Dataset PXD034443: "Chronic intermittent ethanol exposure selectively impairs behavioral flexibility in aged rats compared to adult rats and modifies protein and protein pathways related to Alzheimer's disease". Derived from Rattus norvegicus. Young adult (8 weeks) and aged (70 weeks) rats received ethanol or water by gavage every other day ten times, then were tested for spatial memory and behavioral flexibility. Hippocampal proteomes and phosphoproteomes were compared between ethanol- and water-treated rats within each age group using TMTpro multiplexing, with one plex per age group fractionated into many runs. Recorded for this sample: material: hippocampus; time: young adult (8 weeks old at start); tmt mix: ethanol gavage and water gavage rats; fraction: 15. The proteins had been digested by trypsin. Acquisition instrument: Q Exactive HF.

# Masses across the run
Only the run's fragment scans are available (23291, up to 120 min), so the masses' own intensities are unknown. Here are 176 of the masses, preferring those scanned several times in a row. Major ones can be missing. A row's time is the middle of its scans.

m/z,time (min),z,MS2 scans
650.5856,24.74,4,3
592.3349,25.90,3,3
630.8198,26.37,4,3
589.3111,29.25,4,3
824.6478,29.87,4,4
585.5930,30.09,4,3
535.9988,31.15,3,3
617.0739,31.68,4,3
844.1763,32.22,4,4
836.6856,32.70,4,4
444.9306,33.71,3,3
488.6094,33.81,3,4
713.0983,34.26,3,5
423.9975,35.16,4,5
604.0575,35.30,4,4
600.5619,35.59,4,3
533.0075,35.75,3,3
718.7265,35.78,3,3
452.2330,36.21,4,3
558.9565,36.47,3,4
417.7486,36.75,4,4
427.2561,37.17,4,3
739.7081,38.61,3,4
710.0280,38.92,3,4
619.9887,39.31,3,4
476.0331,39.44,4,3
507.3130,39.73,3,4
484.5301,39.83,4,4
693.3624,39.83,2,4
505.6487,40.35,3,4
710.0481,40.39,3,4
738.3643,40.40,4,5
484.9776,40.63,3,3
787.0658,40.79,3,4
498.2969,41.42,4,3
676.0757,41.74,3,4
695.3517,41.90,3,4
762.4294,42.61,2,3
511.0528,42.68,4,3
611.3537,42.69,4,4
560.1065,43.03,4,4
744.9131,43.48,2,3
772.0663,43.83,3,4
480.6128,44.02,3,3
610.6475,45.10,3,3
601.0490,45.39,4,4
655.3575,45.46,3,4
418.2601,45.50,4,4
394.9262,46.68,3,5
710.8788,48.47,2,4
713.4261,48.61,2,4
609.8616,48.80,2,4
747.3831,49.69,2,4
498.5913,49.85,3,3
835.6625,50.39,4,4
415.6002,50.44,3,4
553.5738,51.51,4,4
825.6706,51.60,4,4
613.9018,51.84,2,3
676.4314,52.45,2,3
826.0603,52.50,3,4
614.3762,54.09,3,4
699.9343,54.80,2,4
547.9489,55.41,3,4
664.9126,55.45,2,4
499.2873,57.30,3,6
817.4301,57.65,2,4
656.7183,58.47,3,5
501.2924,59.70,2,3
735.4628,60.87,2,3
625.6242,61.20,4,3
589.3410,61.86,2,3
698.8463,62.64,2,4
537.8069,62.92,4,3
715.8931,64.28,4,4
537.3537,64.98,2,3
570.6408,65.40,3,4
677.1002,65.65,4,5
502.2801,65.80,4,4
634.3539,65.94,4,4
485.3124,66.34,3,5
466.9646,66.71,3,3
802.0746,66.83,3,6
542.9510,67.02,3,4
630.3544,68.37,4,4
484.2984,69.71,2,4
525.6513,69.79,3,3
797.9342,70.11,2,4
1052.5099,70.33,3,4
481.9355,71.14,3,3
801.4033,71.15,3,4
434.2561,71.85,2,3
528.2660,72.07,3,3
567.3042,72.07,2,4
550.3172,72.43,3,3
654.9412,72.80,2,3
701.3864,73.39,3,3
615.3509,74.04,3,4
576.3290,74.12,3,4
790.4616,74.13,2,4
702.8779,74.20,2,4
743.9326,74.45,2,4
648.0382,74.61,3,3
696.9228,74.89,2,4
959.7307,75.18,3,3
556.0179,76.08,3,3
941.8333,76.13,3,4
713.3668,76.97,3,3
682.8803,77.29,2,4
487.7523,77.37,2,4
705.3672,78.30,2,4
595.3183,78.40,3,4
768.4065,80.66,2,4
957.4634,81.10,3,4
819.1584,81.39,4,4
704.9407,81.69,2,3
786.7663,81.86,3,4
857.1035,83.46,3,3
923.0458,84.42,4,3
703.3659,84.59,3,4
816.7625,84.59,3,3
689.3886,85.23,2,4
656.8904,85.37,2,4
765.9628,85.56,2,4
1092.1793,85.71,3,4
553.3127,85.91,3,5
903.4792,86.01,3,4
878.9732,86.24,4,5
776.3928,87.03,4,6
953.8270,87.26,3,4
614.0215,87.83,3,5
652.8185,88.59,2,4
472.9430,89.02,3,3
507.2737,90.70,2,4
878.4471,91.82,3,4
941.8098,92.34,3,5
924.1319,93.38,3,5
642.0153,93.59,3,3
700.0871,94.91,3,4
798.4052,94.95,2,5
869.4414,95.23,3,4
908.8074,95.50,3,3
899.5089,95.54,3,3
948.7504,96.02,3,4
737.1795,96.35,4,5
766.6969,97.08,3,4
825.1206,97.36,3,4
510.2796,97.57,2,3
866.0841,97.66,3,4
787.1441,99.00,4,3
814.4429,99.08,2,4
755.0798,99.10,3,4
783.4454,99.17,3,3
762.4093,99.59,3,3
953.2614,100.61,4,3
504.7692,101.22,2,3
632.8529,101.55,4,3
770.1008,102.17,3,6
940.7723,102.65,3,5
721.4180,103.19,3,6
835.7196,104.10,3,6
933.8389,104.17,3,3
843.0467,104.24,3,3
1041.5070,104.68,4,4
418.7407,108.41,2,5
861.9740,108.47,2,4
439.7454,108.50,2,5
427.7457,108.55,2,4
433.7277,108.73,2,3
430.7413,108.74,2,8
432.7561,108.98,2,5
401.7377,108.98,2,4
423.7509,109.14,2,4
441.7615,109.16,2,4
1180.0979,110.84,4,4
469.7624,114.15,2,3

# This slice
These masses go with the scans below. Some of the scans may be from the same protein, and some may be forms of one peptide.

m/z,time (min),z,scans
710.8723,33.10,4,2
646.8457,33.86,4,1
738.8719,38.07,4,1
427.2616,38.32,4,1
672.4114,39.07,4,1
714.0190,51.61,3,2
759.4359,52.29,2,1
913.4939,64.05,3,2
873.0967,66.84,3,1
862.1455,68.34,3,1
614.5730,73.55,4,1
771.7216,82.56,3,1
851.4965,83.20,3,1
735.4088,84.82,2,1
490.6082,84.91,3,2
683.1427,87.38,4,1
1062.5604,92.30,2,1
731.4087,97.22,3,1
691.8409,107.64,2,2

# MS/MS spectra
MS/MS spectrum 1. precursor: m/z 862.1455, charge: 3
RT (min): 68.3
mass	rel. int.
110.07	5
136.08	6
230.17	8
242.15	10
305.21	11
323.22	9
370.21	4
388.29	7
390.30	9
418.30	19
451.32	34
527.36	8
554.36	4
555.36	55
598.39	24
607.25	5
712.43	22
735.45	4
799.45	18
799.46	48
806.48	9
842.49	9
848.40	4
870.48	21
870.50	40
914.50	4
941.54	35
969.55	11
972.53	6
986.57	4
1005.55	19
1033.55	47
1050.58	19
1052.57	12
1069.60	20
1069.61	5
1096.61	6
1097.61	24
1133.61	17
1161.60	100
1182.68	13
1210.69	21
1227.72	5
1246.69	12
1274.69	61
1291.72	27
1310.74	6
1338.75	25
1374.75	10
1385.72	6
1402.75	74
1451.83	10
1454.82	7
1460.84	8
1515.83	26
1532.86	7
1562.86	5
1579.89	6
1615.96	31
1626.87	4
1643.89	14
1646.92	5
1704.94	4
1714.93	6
Top candidate: [TMTpro]-IHPM[Oxidation]AYQLQLQAASNFK[TMTpro]
Confidence in the match: very strong
Assignments:
m/z 110.07: H immonium
m/z 136.08: Y immonium
m/z 242.15: internal QL
m/z 305.21: whole tag
m/z 370.21: internal QLQ
m/z 390.30: a1
m/z 418.30: b1
m/z 451.32: y1
m/z 527.36: a2
m/z 555.36: b2
m/z 598.39: y2
m/z 607.25: internal PM[Oxidation]AYQ
m/z 712.43: y3
m/z 735.45: b4-CH4SO
m/z 799.45: b4
m/z 799.46: y4
m/z 806.48: b5-CH4SO
m/z 842.49: a5
m/z 870.48: b5
m/z 870.50: y5
m/z 941.54: y6
m/z 969.55: b6-CH4SO
m/z 1005.55: a6
m/z 1033.55: b6
m/z 1052.57: y7-NH3
m/z 1069.60: y7
m/z 1097.61: b7-CH4SO
m/z 1133.61: a7
m/z 1161.60: b7
m/z 1182.68: y8
m/z 1210.69: b8-CH4SO
m/z 1246.69: a8
m/z 1274.69: b8
m/z 1310.74: y9
m/z 1338.75: b9-CH4SO
m/z 1374.75: a9
m/z 1385.72: b9-NH3
m/z 1402.75: b9
m/z 1451.83: b10-CH4SO
m/z 1515.83: b10
m/z 1579.89: b11-CH4SO
m/z 1626.87: b11-NH3
m/z 1643.89: b11
m/z 1714.93: b12

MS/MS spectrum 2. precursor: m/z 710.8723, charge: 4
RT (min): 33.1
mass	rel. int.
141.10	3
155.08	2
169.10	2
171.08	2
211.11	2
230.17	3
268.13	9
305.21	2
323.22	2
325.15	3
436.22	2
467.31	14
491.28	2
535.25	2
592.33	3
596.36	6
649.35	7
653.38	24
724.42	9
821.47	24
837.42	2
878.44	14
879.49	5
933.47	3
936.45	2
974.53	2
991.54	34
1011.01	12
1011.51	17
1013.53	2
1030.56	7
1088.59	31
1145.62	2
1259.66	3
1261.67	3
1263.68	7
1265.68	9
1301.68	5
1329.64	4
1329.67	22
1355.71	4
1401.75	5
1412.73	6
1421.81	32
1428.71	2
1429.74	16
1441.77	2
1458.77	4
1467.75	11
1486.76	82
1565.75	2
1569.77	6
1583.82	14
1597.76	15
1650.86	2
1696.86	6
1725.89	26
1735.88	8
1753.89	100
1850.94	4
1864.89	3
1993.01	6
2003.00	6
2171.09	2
Top candidate: not identified

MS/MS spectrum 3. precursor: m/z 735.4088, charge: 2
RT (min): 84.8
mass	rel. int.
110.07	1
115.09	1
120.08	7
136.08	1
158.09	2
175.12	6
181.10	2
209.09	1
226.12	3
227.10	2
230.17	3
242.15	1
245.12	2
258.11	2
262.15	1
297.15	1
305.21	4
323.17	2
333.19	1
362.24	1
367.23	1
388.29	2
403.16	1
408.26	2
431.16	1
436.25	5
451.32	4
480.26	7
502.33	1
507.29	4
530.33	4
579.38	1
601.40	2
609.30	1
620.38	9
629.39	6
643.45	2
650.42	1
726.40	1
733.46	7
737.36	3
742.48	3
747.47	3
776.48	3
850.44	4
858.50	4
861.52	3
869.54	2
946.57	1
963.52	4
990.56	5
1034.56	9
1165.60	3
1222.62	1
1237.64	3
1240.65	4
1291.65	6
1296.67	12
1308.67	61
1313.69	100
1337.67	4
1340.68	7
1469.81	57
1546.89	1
Top candidate: [TMTpro]-MALLQEFASR
Confidence in the match: very strong
Assignments:
m/z 120.08: F immonium
m/z 158.09: y1-NH3
m/z 175.12: y1
m/z 245.12: y2-NH3
m/z 262.15: y2
m/z 305.21: whole tag
m/z 333.19: y3
m/z 408.26: a1
m/z 436.25: b1
m/z 480.26: y4
m/z 507.29: b2
m/z 609.30: y5
m/z 620.38: b3
m/z 726.40: prec-H2O++
m/z 733.46: b4
m/z 737.36: y6
m/z 850.44: y7
m/z 861.52: b5
m/z 963.52: y8
m/z 990.56: b6
m/z 1034.56: y9
m/z 1469.81: prec

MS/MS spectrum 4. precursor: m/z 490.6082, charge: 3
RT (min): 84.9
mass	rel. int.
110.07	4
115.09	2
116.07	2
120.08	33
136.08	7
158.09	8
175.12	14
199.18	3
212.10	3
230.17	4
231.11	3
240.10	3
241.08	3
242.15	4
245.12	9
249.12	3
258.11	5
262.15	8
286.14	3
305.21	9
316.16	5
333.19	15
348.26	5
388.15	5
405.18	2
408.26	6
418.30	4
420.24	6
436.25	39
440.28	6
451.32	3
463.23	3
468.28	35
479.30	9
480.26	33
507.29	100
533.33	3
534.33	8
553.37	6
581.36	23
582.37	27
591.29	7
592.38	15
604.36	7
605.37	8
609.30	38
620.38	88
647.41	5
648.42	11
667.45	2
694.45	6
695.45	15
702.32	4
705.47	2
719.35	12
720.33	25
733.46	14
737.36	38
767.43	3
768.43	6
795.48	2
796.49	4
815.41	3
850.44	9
The same neutral mass as scan 3, in a different charge state and at about the same time. Shared peaks include scan 3's b4, y1, y2, y3, y4, y5, y6 and y7.
Top candidate: [TMTpro]-MALLQEFASR
Confidence in the match: very strong
Assignments:
m/z 120.08: F immonium
m/z 158.09: y1-NH3
m/z 175.12: y1
m/z 240.10: internal QE-H2O
m/z 242.15: internal LQ
m/z 245.12: y2-NH3
m/z 258.11: internal QE
m/z 262.15: y2
m/z 305.21: whole tag
m/z 316.16: y3-NH3
m/z 333.19: y3
m/z 405.18: internal QEF
m/z 408.26: a1
m/z 436.25: b1
m/z 463.23: y4-NH3
m/z 479.30: a2
m/z 480.26: y4
m/z 507.29: b2
m/z 591.29: y5-H2O
m/z 592.38: a3
m/z 609.30: y5
m/z 620.38: b3
m/z 705.47: a4
m/z 719.35: y6-H2O
m/z 720.33: y6-NH3
m/z 733.46: b4
m/z 737.36: y6
m/z 850.44: y7

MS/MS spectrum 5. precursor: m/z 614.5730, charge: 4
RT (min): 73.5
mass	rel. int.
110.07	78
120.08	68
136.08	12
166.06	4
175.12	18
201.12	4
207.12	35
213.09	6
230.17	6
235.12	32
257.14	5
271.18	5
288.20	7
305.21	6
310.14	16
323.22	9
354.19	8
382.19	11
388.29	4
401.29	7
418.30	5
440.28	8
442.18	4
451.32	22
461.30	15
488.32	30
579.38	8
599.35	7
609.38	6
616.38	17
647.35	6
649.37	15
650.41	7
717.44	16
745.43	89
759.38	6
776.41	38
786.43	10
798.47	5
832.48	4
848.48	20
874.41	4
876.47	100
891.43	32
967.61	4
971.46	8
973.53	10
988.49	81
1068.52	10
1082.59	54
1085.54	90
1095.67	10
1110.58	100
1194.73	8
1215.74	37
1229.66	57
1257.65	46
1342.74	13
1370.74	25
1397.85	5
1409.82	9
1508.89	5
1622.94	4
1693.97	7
Top candidate: [TMTpro]-GVFHMPHFIPPDC[Carbamidomethyl]QSLLR
Confidence in the match: very strong
Assignments:
m/z 110.07: H immonium
m/z 120.08: F immonium
m/z 175.12: y1
m/z 201.12: internal SL
m/z 207.12: internal PH-CO
m/z 213.09: internal PD
m/z 235.12: internal PH
m/z 271.18: y2-NH3
m/z 288.20: y2
m/z 305.21: whole tag
m/z 310.14: internal PPD
m/z 382.19: internal PHF
m/z 401.29: y3
m/z 461.30: b2
m/z 488.32: y4
m/z 599.35: y5-NH3
m/z 616.38: y5
m/z 717.44: a4
m/z 745.43: b4
m/z 759.38: y6-NH3
m/z 776.41: y6
m/z 848.48: a5
m/z 874.41: y7-NH3
m/z 876.47: b5
m/z 891.43: y7
m/z 971.46: y8-NH3
m/z 973.53: b6
m/z 988.49: y8
m/z 1068.52: y9-NH3
m/z 1082.59: a7
m/z 1085.54: y9
m/z 1110.58: b7
m/z 1229.66: a8
m/z 1257.65: b8
m/z 1342.74: a9
m/z 1370.74: b9

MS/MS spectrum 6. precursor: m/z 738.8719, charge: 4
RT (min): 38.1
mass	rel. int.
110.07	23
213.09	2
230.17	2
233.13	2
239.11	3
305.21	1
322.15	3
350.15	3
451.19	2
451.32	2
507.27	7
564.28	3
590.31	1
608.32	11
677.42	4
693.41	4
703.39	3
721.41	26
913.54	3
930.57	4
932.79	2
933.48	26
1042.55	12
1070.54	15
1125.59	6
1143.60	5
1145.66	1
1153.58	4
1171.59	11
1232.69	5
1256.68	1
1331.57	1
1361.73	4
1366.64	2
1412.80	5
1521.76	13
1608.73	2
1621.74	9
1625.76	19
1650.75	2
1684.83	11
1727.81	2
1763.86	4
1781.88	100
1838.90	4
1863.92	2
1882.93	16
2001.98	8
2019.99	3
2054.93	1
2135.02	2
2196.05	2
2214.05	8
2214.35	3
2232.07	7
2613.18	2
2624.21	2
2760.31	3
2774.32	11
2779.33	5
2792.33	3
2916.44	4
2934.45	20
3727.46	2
Top candidate: [TMTpro]-SDTLPDHTPYC[Carbamidomethyl]ESSQPRPEK[TMTpro]
Confidence in the match: very strong
Assignments:
m/z 110.07: H immonium
m/z 213.09: internal PD
m/z 239.11: internal HT
m/z 305.21: whole tag
m/z 350.15: internal PDH
m/z 451.19: internal PDHT
m/z 451.32: y1
m/z 507.27: b2
m/z 590.31: b3-H2O
m/z 608.32: b3
m/z 677.42: y3
m/z 693.41: a4
m/z 703.39: b4-H2O
m/z 721.41: b4
m/z 913.54: y5-NH3
m/z 930.57: y5
m/z 933.48: b6
m/z 1042.55: a7
m/z 1070.54: b7
m/z 1143.60: a8
m/z 1145.66: y7
m/z 1153.58: b8-H2O
m/z 1171.59: b8
m/z 1232.69: y8
m/z 1361.73: y9
m/z 1521.76: y10
m/z 1684.83: y11
m/z 1763.86: y12-H2O
m/z 1781.88: y12
m/z 1882.93: y13
m/z 2001.98: y14-H2O
m/z 2019.99: y14
m/z 2135.02: y15
m/z 2214.05: y16-H2O
m/z 2232.07: y16

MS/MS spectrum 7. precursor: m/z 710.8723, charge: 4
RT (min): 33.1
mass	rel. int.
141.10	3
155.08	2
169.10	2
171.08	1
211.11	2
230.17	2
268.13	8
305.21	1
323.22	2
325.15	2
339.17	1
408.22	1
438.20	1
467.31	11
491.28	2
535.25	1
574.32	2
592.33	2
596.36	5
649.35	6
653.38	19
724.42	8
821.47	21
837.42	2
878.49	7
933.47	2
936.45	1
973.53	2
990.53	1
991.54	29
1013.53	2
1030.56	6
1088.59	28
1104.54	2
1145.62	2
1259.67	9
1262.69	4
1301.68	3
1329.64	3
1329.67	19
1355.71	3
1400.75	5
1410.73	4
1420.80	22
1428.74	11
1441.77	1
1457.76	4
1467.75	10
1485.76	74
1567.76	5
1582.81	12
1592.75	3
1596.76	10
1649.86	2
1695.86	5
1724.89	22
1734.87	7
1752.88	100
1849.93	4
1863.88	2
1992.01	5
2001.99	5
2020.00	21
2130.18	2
Top candidate: none found

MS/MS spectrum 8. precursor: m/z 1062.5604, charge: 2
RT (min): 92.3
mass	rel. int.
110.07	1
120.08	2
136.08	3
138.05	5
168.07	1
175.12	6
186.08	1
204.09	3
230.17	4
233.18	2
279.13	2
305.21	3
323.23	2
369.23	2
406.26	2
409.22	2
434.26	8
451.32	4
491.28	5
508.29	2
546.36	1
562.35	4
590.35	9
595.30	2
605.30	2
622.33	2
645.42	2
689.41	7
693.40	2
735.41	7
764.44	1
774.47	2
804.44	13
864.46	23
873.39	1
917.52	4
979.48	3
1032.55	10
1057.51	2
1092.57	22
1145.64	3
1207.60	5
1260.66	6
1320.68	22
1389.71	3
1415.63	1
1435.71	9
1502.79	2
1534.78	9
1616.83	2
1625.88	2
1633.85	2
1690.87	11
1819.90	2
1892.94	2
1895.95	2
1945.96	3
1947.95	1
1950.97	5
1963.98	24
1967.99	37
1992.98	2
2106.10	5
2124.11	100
Top candidate: [TMTpro]-EGVVDLDLDELNVYAR
Confidence in the match: very strong
Assignments:
m/z 136.08: Y immonium
m/z 175.12: y1
m/z 305.21: whole tag
m/z 406.26: a1
m/z 409.22: y3
m/z 434.26: b1
m/z 491.28: b2
m/z 508.29: y4
m/z 562.35: a3
m/z 590.35: b3
m/z 605.30: y5-NH3
m/z 622.33: y5
m/z 689.41: b4
m/z 735.41: y6
m/z 804.44: b5
m/z 864.46: y7
m/z 917.52: b6
m/z 979.48: y8
m/z 1032.55: b7
m/z 1092.57: y9
m/z 1145.64: b8
m/z 1207.60: y10
m/z 1260.66: b9
m/z 1320.68: y11
m/z 1389.71: b10
m/z 1435.71: y12
m/z 1502.79: b11
m/z 1534.78: y13
m/z 1616.83: b12
m/z 1633.85: y14
m/z 1690.87: y15
m/z 2124.11: prec

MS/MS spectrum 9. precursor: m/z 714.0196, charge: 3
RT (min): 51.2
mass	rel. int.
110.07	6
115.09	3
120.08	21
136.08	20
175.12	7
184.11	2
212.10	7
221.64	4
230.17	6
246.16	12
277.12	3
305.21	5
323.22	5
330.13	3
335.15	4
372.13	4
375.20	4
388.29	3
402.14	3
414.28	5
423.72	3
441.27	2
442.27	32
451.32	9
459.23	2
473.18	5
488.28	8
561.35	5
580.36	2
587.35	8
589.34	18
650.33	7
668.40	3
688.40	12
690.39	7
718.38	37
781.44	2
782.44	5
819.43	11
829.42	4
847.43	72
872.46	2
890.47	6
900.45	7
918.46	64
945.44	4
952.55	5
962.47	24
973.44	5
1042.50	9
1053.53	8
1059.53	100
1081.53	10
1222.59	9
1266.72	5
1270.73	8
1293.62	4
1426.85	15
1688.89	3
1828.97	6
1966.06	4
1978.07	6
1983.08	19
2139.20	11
Top candidate: [TMTpro]-HFEEAYPNC[Carbamidomethyl]TVLEAR
Confidence in the match: very strong
Assignments:
m/z 110.07: H immonium
m/z 120.08: F immonium
m/z 136.08: Y immonium
m/z 175.12: y1
m/z 184.11: internal PN-CO
m/z 212.10: internal PN
m/z 221.64: b1++
m/z 246.16: y2
m/z 277.12: internal FE
m/z 305.21: whole tag
m/z 330.13: internal EEA
m/z 372.13: internal PNC[Carbamidomethyl]
m/z 375.20: y3
m/z 414.28: a1
m/z 442.27: b1
m/z 473.18: internal PNC[Carbamidomethyl]T
m/z 488.28: y4
m/z 561.35: a2
m/z 587.35: y5
m/z 589.34: b2
m/z 688.40: y6
m/z 690.39: a3
m/z 718.38: b3
m/z 819.43: a4
m/z 829.42: b4-H2O
m/z 847.43: b4
m/z 890.47: a5
m/z 900.45: b5-H2O
m/z 918.46: b5
m/z 945.44: y8-NH3
m/z 962.47: y8
m/z 1042.50: y9-NH3
m/z 1053.53: a6
m/z 1059.53: y9
m/z 1081.53: b6
m/z 1222.59: y10
m/z 1293.62: y11

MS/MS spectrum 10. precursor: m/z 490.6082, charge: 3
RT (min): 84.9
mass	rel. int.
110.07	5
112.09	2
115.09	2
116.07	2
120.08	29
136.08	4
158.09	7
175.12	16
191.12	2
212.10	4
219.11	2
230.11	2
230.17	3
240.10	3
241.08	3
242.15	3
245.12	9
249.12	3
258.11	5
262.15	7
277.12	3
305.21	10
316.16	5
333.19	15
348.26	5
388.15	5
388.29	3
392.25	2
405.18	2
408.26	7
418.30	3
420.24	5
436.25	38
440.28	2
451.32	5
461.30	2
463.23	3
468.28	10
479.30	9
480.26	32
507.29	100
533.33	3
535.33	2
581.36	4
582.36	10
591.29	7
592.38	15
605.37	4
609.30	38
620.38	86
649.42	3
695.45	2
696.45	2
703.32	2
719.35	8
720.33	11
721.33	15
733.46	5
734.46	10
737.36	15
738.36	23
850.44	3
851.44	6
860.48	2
The same precursor as scan 4 and at about the same time. Recurring here: that scan's b4, y1, y2, y3, y4, y5, y6 and y7.
Top candidate: [TMTpro]-MALLQEFASR
Confidence in the match: very strong
Assignments:
m/z 112.09: R-NH3 immonium
m/z 120.08: F immonium
m/z 158.09: y1-NH3
m/z 175.12: y1
m/z 191.12: internal FA-CO
m/z 219.11: internal FA
m/z 230.11: internal QE-CO
m/z 240.10: internal QE-H2O
m/z 242.15: internal LQ
m/z 245.12: y2-NH3
m/z 249.12: internal EF-CO
m/z 258.11: internal QE
m/z 262.15: y2
m/z 277.12: internal EF
m/z 305.21: whole tag
m/z 316.16: y3-NH3
m/z 333.19: y3
m/z 405.18: internal QEF
m/z 408.26: a1
m/z 436.25: b1
m/z 463.23: y4-NH3
m/z 479.30: a2
m/z 480.26: y4
m/z 507.29: b2
m/z 591.29: y5-H2O
m/z 592.38: a3
m/z 609.30: y5
m/z 620.38: b3
m/z 719.35: y6-H2O
m/z 720.33: y6-NH3
m/z 733.46: b4
m/z 737.36: y6
m/z 850.44: y7

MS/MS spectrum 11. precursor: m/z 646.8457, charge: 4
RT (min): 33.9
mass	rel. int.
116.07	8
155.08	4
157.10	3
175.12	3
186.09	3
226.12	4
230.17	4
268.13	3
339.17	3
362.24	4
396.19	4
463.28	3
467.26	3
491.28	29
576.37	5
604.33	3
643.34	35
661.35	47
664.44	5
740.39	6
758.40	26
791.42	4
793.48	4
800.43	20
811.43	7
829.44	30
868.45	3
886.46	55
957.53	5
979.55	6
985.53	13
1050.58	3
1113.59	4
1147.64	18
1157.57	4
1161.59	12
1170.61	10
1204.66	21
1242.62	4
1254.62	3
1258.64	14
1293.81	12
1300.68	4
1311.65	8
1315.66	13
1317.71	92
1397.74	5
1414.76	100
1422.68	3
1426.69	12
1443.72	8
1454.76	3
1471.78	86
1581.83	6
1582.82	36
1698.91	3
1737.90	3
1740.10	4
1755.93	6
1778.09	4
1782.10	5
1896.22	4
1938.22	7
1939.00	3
Top candidate: [TMTpro]-GEP[Oxidation]GPAGVQGPP[Oxidation]GPAGEEGK[TMTpro]R
Confidence in the match: moderate
Assignments:
m/z 155.08: internal GP
m/z 157.10: internal GV
m/z 175.12: y1
m/z 186.09: internal QG
m/z 226.12: internal GPA
m/z 268.13: internal P[Oxidation]GP
m/z 339.17: internal P[Oxidation]GPA
m/z 362.24: b1
m/z 396.19: internal QGPP[Oxidation]
m/z 463.28: a2
m/z 491.28: b2
m/z 604.33: b3
m/z 643.34: b4-H2O
m/z 661.35: b4
m/z 664.44: y3
m/z 740.39: b5-H2O
m/z 758.40: b5
m/z 791.42: y13-H2O++
m/z 793.48: y4
m/z 800.43: y13++
m/z 811.43: b6-H2O
m/z 829.44: b6
m/z 868.45: b7-H2O
m/z 886.46: b7
m/z 957.53: a8
m/z 979.55: y6
m/z 985.53: b8
m/z 1050.58: y7
m/z 1113.59: b9
m/z 1147.64: y8
m/z 1170.61: b10
m/z 1204.66: y9
m/z 1300.68: y10-NH3
m/z 1317.71: y10
m/z 1397.74: y11-NH3
m/z 1414.76: y11
m/z 1454.76: y12-NH3
m/z 1471.78: y12
m/z 1581.83: y13-H2O
m/z 1582.82: y13-NH3
m/z 1698.91: y14
m/z 1755.93: y15

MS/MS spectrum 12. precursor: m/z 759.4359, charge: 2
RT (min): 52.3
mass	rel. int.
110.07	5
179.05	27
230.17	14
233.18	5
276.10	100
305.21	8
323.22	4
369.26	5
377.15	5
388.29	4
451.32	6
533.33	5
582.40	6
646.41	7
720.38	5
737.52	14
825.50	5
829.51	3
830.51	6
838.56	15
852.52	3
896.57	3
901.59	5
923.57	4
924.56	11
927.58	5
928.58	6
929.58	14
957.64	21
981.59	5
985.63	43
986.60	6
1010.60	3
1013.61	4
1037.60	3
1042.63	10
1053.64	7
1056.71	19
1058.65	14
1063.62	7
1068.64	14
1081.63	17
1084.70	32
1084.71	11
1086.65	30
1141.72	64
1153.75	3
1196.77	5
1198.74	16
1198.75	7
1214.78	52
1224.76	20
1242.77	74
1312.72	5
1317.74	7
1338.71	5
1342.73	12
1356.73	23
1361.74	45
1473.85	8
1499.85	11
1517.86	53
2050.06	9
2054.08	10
Top candidate: [TMTpro]-K[TMTpro]TFVGTPC[Carbamidomethyl]
Confidence in the match: very strong
Assignments:
m/z 179.05: y1
m/z 276.10: y2
m/z 305.21: whole tag
m/z 377.15: y3
m/z 737.52: b1
m/z 838.56: b2
m/z 957.64: a3
m/z 985.63: b3
m/z 1056.71: a4
m/z 1084.70: b4
m/z 1141.72: b5
m/z 1214.78: a6
m/z 1224.76: b6-H2O
m/z 1242.77: b6
m/z 1517.86: prec

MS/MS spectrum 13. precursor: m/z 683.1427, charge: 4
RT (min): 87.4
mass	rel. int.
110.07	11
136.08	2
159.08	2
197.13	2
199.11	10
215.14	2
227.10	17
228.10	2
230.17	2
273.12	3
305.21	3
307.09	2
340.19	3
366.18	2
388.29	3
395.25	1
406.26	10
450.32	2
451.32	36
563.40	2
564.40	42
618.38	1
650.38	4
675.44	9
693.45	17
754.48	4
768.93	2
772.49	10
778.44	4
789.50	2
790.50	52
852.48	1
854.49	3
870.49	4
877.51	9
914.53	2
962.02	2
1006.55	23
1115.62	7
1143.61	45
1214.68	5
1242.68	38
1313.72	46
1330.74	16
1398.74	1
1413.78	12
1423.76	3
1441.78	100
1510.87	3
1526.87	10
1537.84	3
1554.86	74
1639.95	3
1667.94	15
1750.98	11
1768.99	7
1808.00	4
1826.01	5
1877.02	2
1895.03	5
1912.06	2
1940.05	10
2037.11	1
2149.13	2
Top candidate: [TMTpro]-TPFQVEHVAQLLTGNPELK[TMTpro]
Confidence in the match: very strong
Assignments:
m/z 110.07: H immonium
m/z 159.08: internal TG
m/z 197.13: internal LT-H2O
m/z 199.11: internal PE-CO
m/z 215.14: internal LT
m/z 227.10: internal PE
m/z 273.12: internal TGN
m/z 305.21: whole tag
m/z 340.19: internal PEL
m/z 366.18: internal VEH
m/z 406.26: b1
m/z 451.32: y1
m/z 564.40: y2
m/z 650.38: b3
m/z 675.44: y3-H2O
m/z 693.45: y3
m/z 768.93: b11-H2O++
m/z 772.49: y4-H2O
m/z 778.44: b4
m/z 790.50: y4
m/z 877.51: b5
m/z 962.02: b15-NH3++
m/z 1006.55: b6
m/z 1115.62: a7
m/z 1143.61: b7
m/z 1214.68: a8
m/z 1242.68: b8
m/z 1313.72: b9
m/z 1413.78: a10
m/z 1423.76: b10-H2O
m/z 1441.78: b10
m/z 1526.87: a11
m/z 1537.84: b11-NH3
m/z 1554.86: b11
m/z 1639.95: a12
m/z 1667.94: b12
m/z 1750.98: b13-H2O
m/z 1768.99: b13
m/z 1808.00: b14-H2O
m/z 1826.01: b14
m/z 1912.06: a15
m/z 1940.05: b15
m/z 2037.11: b16
m/z 2149.13: b17-NH3

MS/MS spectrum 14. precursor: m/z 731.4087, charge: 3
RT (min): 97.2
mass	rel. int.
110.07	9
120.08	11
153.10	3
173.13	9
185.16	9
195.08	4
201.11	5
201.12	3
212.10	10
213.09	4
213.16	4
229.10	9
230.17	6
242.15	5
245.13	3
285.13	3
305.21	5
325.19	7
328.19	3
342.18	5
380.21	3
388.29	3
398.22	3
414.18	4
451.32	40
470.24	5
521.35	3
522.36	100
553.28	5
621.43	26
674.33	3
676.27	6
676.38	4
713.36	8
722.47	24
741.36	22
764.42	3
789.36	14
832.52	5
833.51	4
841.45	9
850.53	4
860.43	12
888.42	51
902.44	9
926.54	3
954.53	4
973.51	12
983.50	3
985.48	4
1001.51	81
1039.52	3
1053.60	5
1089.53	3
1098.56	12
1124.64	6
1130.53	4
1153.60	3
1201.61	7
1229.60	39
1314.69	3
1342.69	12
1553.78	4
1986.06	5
Top candidate: VLDFEHFLPMLQTVAK[TMTpro]
Confidence in the match: very strong
Assignments:
m/z 110.07: H immonium
m/z 120.08: F immonium
m/z 173.13: internal TV-CO
m/z 185.16: a2
m/z 201.11: internal PM-CO
m/z 201.12: internal TV
m/z 213.16: b2
m/z 229.10: internal PM
m/z 242.15: internal LQ
m/z 285.13: internal HF
m/z 305.21: whole tag
m/z 328.19: b3
m/z 342.18: internal LPM
m/z 398.22: internal HFL
m/z 414.18: internal FEH
m/z 451.32: y1
m/z 470.24: internal PMLQ
m/z 522.36: y2
m/z 621.43: y3
m/z 713.36: a6
m/z 722.47: y4
m/z 741.36: b6
m/z 832.52: y5-H2O
m/z 833.51: y5-NH3
m/z 850.53: y5
m/z 860.43: a7
m/z 888.42: b7
m/z 973.51: a8
m/z 983.50: b8-H2O
m/z 1001.51: b8
m/z 1098.56: b9
m/z 1201.61: a10
m/z 1229.60: b10
m/z 1314.69: a11
m/z 1342.69: b11
m/z 1553.78: b13-H2O

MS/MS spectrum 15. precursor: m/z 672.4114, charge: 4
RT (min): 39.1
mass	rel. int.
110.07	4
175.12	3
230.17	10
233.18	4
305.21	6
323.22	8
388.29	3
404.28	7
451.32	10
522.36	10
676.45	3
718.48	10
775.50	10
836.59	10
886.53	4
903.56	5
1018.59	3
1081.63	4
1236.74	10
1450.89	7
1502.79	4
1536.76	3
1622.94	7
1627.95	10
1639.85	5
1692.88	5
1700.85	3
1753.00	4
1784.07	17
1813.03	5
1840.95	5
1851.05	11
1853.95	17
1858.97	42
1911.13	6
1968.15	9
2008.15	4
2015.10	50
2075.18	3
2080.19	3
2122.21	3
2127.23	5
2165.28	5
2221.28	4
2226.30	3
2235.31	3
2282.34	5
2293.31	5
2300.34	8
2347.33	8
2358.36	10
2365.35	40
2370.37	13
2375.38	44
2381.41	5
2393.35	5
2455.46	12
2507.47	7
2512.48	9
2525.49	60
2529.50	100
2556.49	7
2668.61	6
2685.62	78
Top candidate: [TMTpro]-VK[TMTpro]PTSDK[TMTpro]N[Deamidated]QGPVAK[TMTpro]
Confidence in the match: very strong
Assignments:
m/z 305.21: whole tag
m/z 404.28: b1
m/z 451.32: y1
m/z 522.36: y2
m/z 718.48: y4
m/z 775.50: y5
m/z 836.59: b2
m/z 886.53: y6-NH3
m/z 903.56: y6
m/z 1018.59: y7
m/z 1236.74: b6
m/z 1450.89: y8
m/z 1784.07: b8
m/z 1851.05: y12
m/z 2165.28: b12

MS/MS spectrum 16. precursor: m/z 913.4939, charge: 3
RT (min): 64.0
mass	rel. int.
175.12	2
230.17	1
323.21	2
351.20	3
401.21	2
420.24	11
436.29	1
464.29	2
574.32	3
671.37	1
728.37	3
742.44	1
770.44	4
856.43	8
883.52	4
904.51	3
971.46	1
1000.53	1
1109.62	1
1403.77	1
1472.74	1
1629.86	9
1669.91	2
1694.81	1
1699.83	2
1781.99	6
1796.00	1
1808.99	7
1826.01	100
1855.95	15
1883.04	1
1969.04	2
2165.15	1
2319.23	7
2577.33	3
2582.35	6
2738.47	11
Top candidate: [TMTpro]-DPGPVIPEPEK[TMTpro]DGAPMVPER
Confidence in the match: very strong
Assignments:
m/z 175.12: y1
m/z 351.20: internal PGPV
m/z 401.21: y3
m/z 420.24: b1
m/z 464.29: internal PGPVI
m/z 574.32: b3
m/z 671.37: b4
m/z 728.37: y6
m/z 742.44: a5
m/z 770.44: b5
m/z 856.43: y8
m/z 883.52: b6
m/z 971.46: y9
m/z 1000.53: internal PEPEK[TMTpro]D
m/z 1109.62: b8
m/z 1403.77: y10
m/z 1629.86: y12
m/z 1855.95: y14
m/z 1883.04: b12
m/z 1969.04: y15
m/z 2165.15: y17
m/z 2319.23: y19
m/z 2738.47: prec

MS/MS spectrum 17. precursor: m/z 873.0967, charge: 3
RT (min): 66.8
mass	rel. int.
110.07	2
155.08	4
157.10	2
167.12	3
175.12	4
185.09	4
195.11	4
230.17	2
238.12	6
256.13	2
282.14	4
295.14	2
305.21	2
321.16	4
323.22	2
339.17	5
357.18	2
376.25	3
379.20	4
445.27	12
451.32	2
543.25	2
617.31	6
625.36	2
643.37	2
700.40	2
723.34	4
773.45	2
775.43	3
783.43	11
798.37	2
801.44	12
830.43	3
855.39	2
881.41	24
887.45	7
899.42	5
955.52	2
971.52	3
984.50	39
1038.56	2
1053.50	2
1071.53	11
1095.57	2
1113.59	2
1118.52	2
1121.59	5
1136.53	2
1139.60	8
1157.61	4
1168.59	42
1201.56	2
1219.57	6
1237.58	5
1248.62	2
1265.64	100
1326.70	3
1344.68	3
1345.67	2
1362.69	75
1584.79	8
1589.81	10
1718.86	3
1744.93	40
Top candidate: [TMTpro]-AS[Phospho]PTGTPGTTPPPSPGGGVGGAAWR
Confidence in the match: very strong
Assignments:
m/z 155.08: internal PG
m/z 157.10: internal GV
m/z 167.12: internal PP-CO
m/z 175.12: y1
m/z 185.09: internal PS
m/z 195.11: internal PP
m/z 238.12: internal PTG-H2O
m/z 256.13: internal PTG
m/z 282.14: internal PPS
m/z 305.21: whole tag
m/z 339.17: internal PSPG
m/z 357.18: internal PTGT
m/z 376.25: b1
m/z 379.20: internal PPPS
m/z 445.27: b2-H3PO4
m/z 543.25: b2
m/z 617.31: y6
m/z 643.37: b4-H3PO4
m/z 700.40: b5-H3PO4
m/z 723.34: b4-H2O
m/z 798.37: b5
m/z 801.44: b6-H3PO4
m/z 830.43: y9
m/z 881.41: b6-H2O
m/z 887.45: y10
m/z 899.42: b6
m/z 955.52: b8-H3PO4
m/z 984.50: y11
m/z 1053.50: b8
m/z 1071.53: y12
m/z 1136.53: b9-H2O
m/z 1157.61: b10-H3PO4
m/z 1168.59: y13
m/z 1237.58: b10-H2O
m/z 1248.62: y14-NH3
m/z 1265.64: y14
m/z 1344.68: y15-H2O
m/z 1345.67: y15-NH3
m/z 1362.69: y15
m/z 1718.86: y19

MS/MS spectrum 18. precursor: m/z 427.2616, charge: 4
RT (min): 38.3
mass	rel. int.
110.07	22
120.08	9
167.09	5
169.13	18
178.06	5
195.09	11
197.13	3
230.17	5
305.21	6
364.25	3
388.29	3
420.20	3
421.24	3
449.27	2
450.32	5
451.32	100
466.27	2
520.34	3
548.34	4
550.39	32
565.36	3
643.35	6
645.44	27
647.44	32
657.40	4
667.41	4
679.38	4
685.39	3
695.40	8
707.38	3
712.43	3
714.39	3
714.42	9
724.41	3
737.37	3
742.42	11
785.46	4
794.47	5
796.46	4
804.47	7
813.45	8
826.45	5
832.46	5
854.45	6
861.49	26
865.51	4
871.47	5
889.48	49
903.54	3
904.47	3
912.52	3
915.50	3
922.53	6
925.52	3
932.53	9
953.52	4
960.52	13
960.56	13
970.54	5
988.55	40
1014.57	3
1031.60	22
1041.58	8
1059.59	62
Top candidate: [TMTpro]-GHGSVFVAPVK[TMTpro]
Confidence in the match: very strong
Assignments:
m/z 110.07: H immonium
m/z 120.08: F immonium
m/z 167.09: internal HG-CO
m/z 169.13: internal PV-CO
m/z 195.09: internal HG
m/z 197.13: internal PV
m/z 305.21: whole tag
m/z 451.32: y1
m/z 550.39: y2
m/z 643.35: b4
m/z 647.44: y3
m/z 714.42: a5
m/z 724.41: b5-H2O
m/z 742.42: b5
m/z 861.49: a6
m/z 871.47: b6-H2O
m/z 889.48: b6
m/z 960.56: a7
m/z 970.54: b7-H2O
m/z 988.55: b7
m/z 1031.60: a8
m/z 1041.58: b8-H2O
m/z 1059.59: b8

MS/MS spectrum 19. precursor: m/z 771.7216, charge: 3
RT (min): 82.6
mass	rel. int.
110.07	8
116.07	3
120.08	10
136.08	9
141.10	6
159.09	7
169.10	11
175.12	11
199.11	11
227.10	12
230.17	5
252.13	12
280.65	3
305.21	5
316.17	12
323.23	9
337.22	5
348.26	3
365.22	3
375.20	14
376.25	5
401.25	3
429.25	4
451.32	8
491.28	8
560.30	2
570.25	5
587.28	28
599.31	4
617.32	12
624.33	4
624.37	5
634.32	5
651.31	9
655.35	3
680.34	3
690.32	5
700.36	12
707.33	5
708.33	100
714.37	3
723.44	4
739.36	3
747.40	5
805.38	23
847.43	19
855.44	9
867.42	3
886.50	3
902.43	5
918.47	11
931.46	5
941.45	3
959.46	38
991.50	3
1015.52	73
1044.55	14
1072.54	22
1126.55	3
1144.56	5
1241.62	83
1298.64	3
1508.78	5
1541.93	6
Top candidate: [TMTpro]-AN[Deamidated]C[Carbamidomethyl]GPPGLPEPAFLPDAER
Confidence in the match: very strong
Assignments:
m/z 120.08: F immonium
m/z 141.10: internal PA-CO
m/z 169.10: internal PA
m/z 175.12: y1
m/z 199.11: internal PE-CO
m/z 227.10: internal PE
m/z 252.13: internal GPP
m/z 305.21: whole tag
m/z 316.17: internal PAF
m/z 348.26: a1
m/z 365.22: internal PPGL
m/z 375.20: y3
m/z 376.25: b1
m/z 429.25: internal PAFL
m/z 491.28: b2
m/z 570.25: y5-NH3
m/z 587.28: y5
m/z 651.31: b3
m/z 655.35: internal PEPAFL
m/z 680.34: a4
m/z 690.32: b4-H2O
m/z 700.36: y6
m/z 708.33: b4
m/z 805.38: b5
m/z 847.43: y7
m/z 902.43: b6
m/z 918.47: y8
m/z 931.46: a7
m/z 941.45: b7-H2O
m/z 959.46: b7
m/z 1015.52: y9
m/z 1044.55: a8
m/z 1072.54: b8
m/z 1126.55: y10-H2O
m/z 1144.56: y10
m/z 1241.62: y11
m/z 1298.64: b10
m/z 1508.78: y14

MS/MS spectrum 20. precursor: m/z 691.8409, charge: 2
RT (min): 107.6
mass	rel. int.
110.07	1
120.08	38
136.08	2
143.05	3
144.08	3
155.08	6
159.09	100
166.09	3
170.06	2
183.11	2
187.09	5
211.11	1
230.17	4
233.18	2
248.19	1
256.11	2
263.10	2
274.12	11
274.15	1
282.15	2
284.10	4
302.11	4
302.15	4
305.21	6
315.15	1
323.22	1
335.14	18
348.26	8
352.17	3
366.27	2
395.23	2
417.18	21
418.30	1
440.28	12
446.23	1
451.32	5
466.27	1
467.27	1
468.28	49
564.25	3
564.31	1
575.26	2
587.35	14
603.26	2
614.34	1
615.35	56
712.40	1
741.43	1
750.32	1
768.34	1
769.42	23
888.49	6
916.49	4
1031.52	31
Top candidate: [TMTpro]-YFPGFDWF
Confidence in the match: very strong
Assignments:
m/z 120.08: F immonium
m/z 136.08: Y immonium
m/z 155.08: internal PG
m/z 159.09: W immonium
m/z 166.09: y1
m/z 263.10: internal FD
m/z 274.12: internal DW-CO
m/z 302.11: internal DW
m/z 302.15: internal FPG
m/z 305.21: whole tag
m/z 352.17: y2
m/z 417.18: internal PGFD
m/z 440.28: a1
m/z 468.28: b1
m/z 587.35: a2
m/z 603.26: internal PGFDW
m/z 615.35: b2
m/z 712.40: b3
m/z 741.43: a4
m/z 750.32: y6-H2O
m/z 768.34: y6
m/z 769.42: b4
m/z 888.49: a5
m/z 916.49: b5
m/z 1031.52: b6

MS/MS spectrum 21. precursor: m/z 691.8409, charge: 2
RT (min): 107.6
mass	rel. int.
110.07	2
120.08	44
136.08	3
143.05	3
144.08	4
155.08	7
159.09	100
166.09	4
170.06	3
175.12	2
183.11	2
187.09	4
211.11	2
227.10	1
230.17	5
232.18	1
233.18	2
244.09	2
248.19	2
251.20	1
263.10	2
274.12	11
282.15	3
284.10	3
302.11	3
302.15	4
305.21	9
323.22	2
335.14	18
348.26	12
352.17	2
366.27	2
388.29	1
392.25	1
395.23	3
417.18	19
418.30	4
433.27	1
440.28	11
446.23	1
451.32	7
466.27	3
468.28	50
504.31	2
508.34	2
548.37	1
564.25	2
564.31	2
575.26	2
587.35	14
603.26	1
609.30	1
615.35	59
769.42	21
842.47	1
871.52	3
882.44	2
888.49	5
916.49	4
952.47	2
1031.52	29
Same precursor as scan 20 and at about the same time. Shared peaks include that scan's b1, b2, b4, b5, b6, y1 and y2.
Top candidate: [TMTpro]-YFPGFDWF
Confidence in the match: very strong
Assignments:
m/z 120.08: F immonium
m/z 136.08: Y immonium
m/z 155.08: internal PG
m/z 159.09: W immonium
m/z 166.09: y1
m/z 263.10: internal FD
m/z 274.12: internal DW-CO
m/z 302.11: internal DW
m/z 302.15: internal FPG
m/z 305.21: whole tag
m/z 352.17: y2
m/z 417.18: internal PGFD
m/z 440.28: a1
m/z 468.28: b1
m/z 587.35: a2
m/z 603.26: internal PGFDW
m/z 615.35: b2
m/z 769.42: b4
m/z 888.49: a5
m/z 916.49: b5
m/z 1031.52: b6

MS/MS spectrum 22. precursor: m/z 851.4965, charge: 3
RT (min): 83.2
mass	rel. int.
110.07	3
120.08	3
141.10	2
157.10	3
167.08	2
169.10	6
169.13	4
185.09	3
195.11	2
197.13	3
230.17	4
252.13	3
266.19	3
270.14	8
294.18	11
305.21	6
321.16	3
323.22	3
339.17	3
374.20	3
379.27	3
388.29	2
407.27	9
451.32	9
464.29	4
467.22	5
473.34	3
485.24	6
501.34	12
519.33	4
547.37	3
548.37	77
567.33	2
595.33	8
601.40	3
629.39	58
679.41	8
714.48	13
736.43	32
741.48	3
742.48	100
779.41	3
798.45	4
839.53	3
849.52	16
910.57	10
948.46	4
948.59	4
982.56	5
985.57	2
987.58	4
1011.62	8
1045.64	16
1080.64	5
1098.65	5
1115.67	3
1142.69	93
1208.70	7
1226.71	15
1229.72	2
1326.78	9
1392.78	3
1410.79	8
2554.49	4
Top candidate: [TMTpro]-PVQIPATSQPSPPVLGMPK[TMTpro]
Confidence in the match: very strong
Assignments:
m/z 141.10: internal PA-CO
m/z 157.10: internal PS-CO
m/z 167.08: internal PS-H2O
m/z 169.10: internal PA
m/z 169.13: internal PV-CO
m/z 185.09: internal PS
m/z 195.11: internal PP
m/z 197.13: internal PV
m/z 252.13: internal PAT-H2O
m/z 270.14: internal PAT
m/z 294.18: internal PPV
m/z 305.21: whole tag
m/z 407.27: internal PPVL
m/z 451.32: y1
m/z 464.29: internal PPVLG
m/z 473.34: a2
m/z 485.24: internal PATSQ
m/z 501.34: b2
m/z 548.37: y2
m/z 595.33: internal PPVLGM
m/z 601.40: a3
m/z 629.39: b3
m/z 679.41: y3
m/z 714.48: a4
m/z 736.43: y4
m/z 742.48: b4
m/z 839.53: b5
m/z 849.52: y5
m/z 910.57: b6
m/z 948.59: y6
m/z 1011.62: b7
m/z 1045.64: y7
m/z 1080.64: b8-H2O
m/z 1098.65: b8
m/z 1142.69: y8
m/z 1208.70: b9-H2O
m/z 1226.71: b9
m/z 1229.72: y9
m/z 1326.78: y10
m/z 1392.78: b11-H2O
m/z 1410.79: b11

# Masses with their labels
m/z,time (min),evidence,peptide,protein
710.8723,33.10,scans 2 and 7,unlabelled,-
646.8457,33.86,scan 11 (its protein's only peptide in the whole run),[TMTpro]-GEP[Oxidation]GPAGVQGPP[Oxidation]GPAGEEGK[TMTpro]R (uncertain),"Col1a1, if the peptide is right (rests on one peptide)"
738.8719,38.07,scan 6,[TMTpro]-SDTLPDHTPYC[Carbamidomethyl]ESSQPRPEK[TMTpro],Cep170b
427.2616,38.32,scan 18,[TMTpro]-GHGSVFVAPVK[TMTpro],Map6
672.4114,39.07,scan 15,[TMTpro]-VK[TMTpro]PTSDK[TMTpro]N[Deamidated]QGPVAK[TMTpro],Map6
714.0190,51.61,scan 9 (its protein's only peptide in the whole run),[TMTpro]-HFEEAYPNC[Carbamidomethyl]TVLEAR,Tmem63b (rests on one peptide)
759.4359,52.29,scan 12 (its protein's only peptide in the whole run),[TMTpro]-K[TMTpro]TFVGTPC[Carbamidomethyl],Stk39 (or a close relative) (rests on one peptide)
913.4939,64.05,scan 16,[TMTpro]-DPGPVIPEPEK[TMTpro]DGAPMVPER,Map6
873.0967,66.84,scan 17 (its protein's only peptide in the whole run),[TMTpro]-AS[Phospho]PTGTPGTTPPPSPGGGVGGAAWR,Brsk1 (rests on one peptide)
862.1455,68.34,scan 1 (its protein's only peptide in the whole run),[TMTpro]-IHPM[Oxidation]AYQLQLQAASNFK[TMTpro],Csnk2b (rests on one peptide)
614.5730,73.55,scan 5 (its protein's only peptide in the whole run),[TMTpro]-GVFHMPHFIPPDC[Carbamidomethyl]QSLLR,Brsk1 (or a close relative) (rests on one peptide)
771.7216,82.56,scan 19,[TMTpro]-AN[Deamidated]C[Carbamidomethyl]GPPGLPEPAFLPDAER,Cep170b
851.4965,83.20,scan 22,[TMTpro]-PVQIPATSQPSPPVLGMPK[TMTpro],Map6
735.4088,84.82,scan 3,[TMTpro]-MALLQEFASR,Cep170b
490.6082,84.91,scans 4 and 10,[TMTpro]-MALLQEFASR,Cep170b
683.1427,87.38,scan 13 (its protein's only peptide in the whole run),[TMTpro]-TPFQVEHVAQLLTGNPELK[TMTpro],Dcps (rests on one peptide)
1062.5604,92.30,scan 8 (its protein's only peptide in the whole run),[TMTpro]-EGVVDLDLDELNVYAR,Mb21d2 (rests on one peptide)
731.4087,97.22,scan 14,VLDFEHFLPMLQTVAK[TMTpro],Myl6
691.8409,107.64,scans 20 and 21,[TMTpro]-YFPGFDWF,Abhd12

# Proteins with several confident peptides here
- Scans 3, 4, 6, 10 and 19: 3 peptides of Centrosomal protein 170B (Cep170b, D4A1G8). These scans cover residues 131-150, 626-635 and 1554-1572 of its 1575 residues.
- Scans 5 and 17: 2 peptides of Serine/threonine-protein kinase BRSK1 (Brsk1, B2DD29). These scans cover residues 246-263 and 526-550 of its 778 residues. 1 of the peptides could also come from a close relative.
- Scans 15, 16, 18 and 22: 4 peptides of Microtubule-associated protein 6 (Map6, Q63560). These scans cover residues 175-193, 617-630, 769-788 and 831-841 of its 952 residues.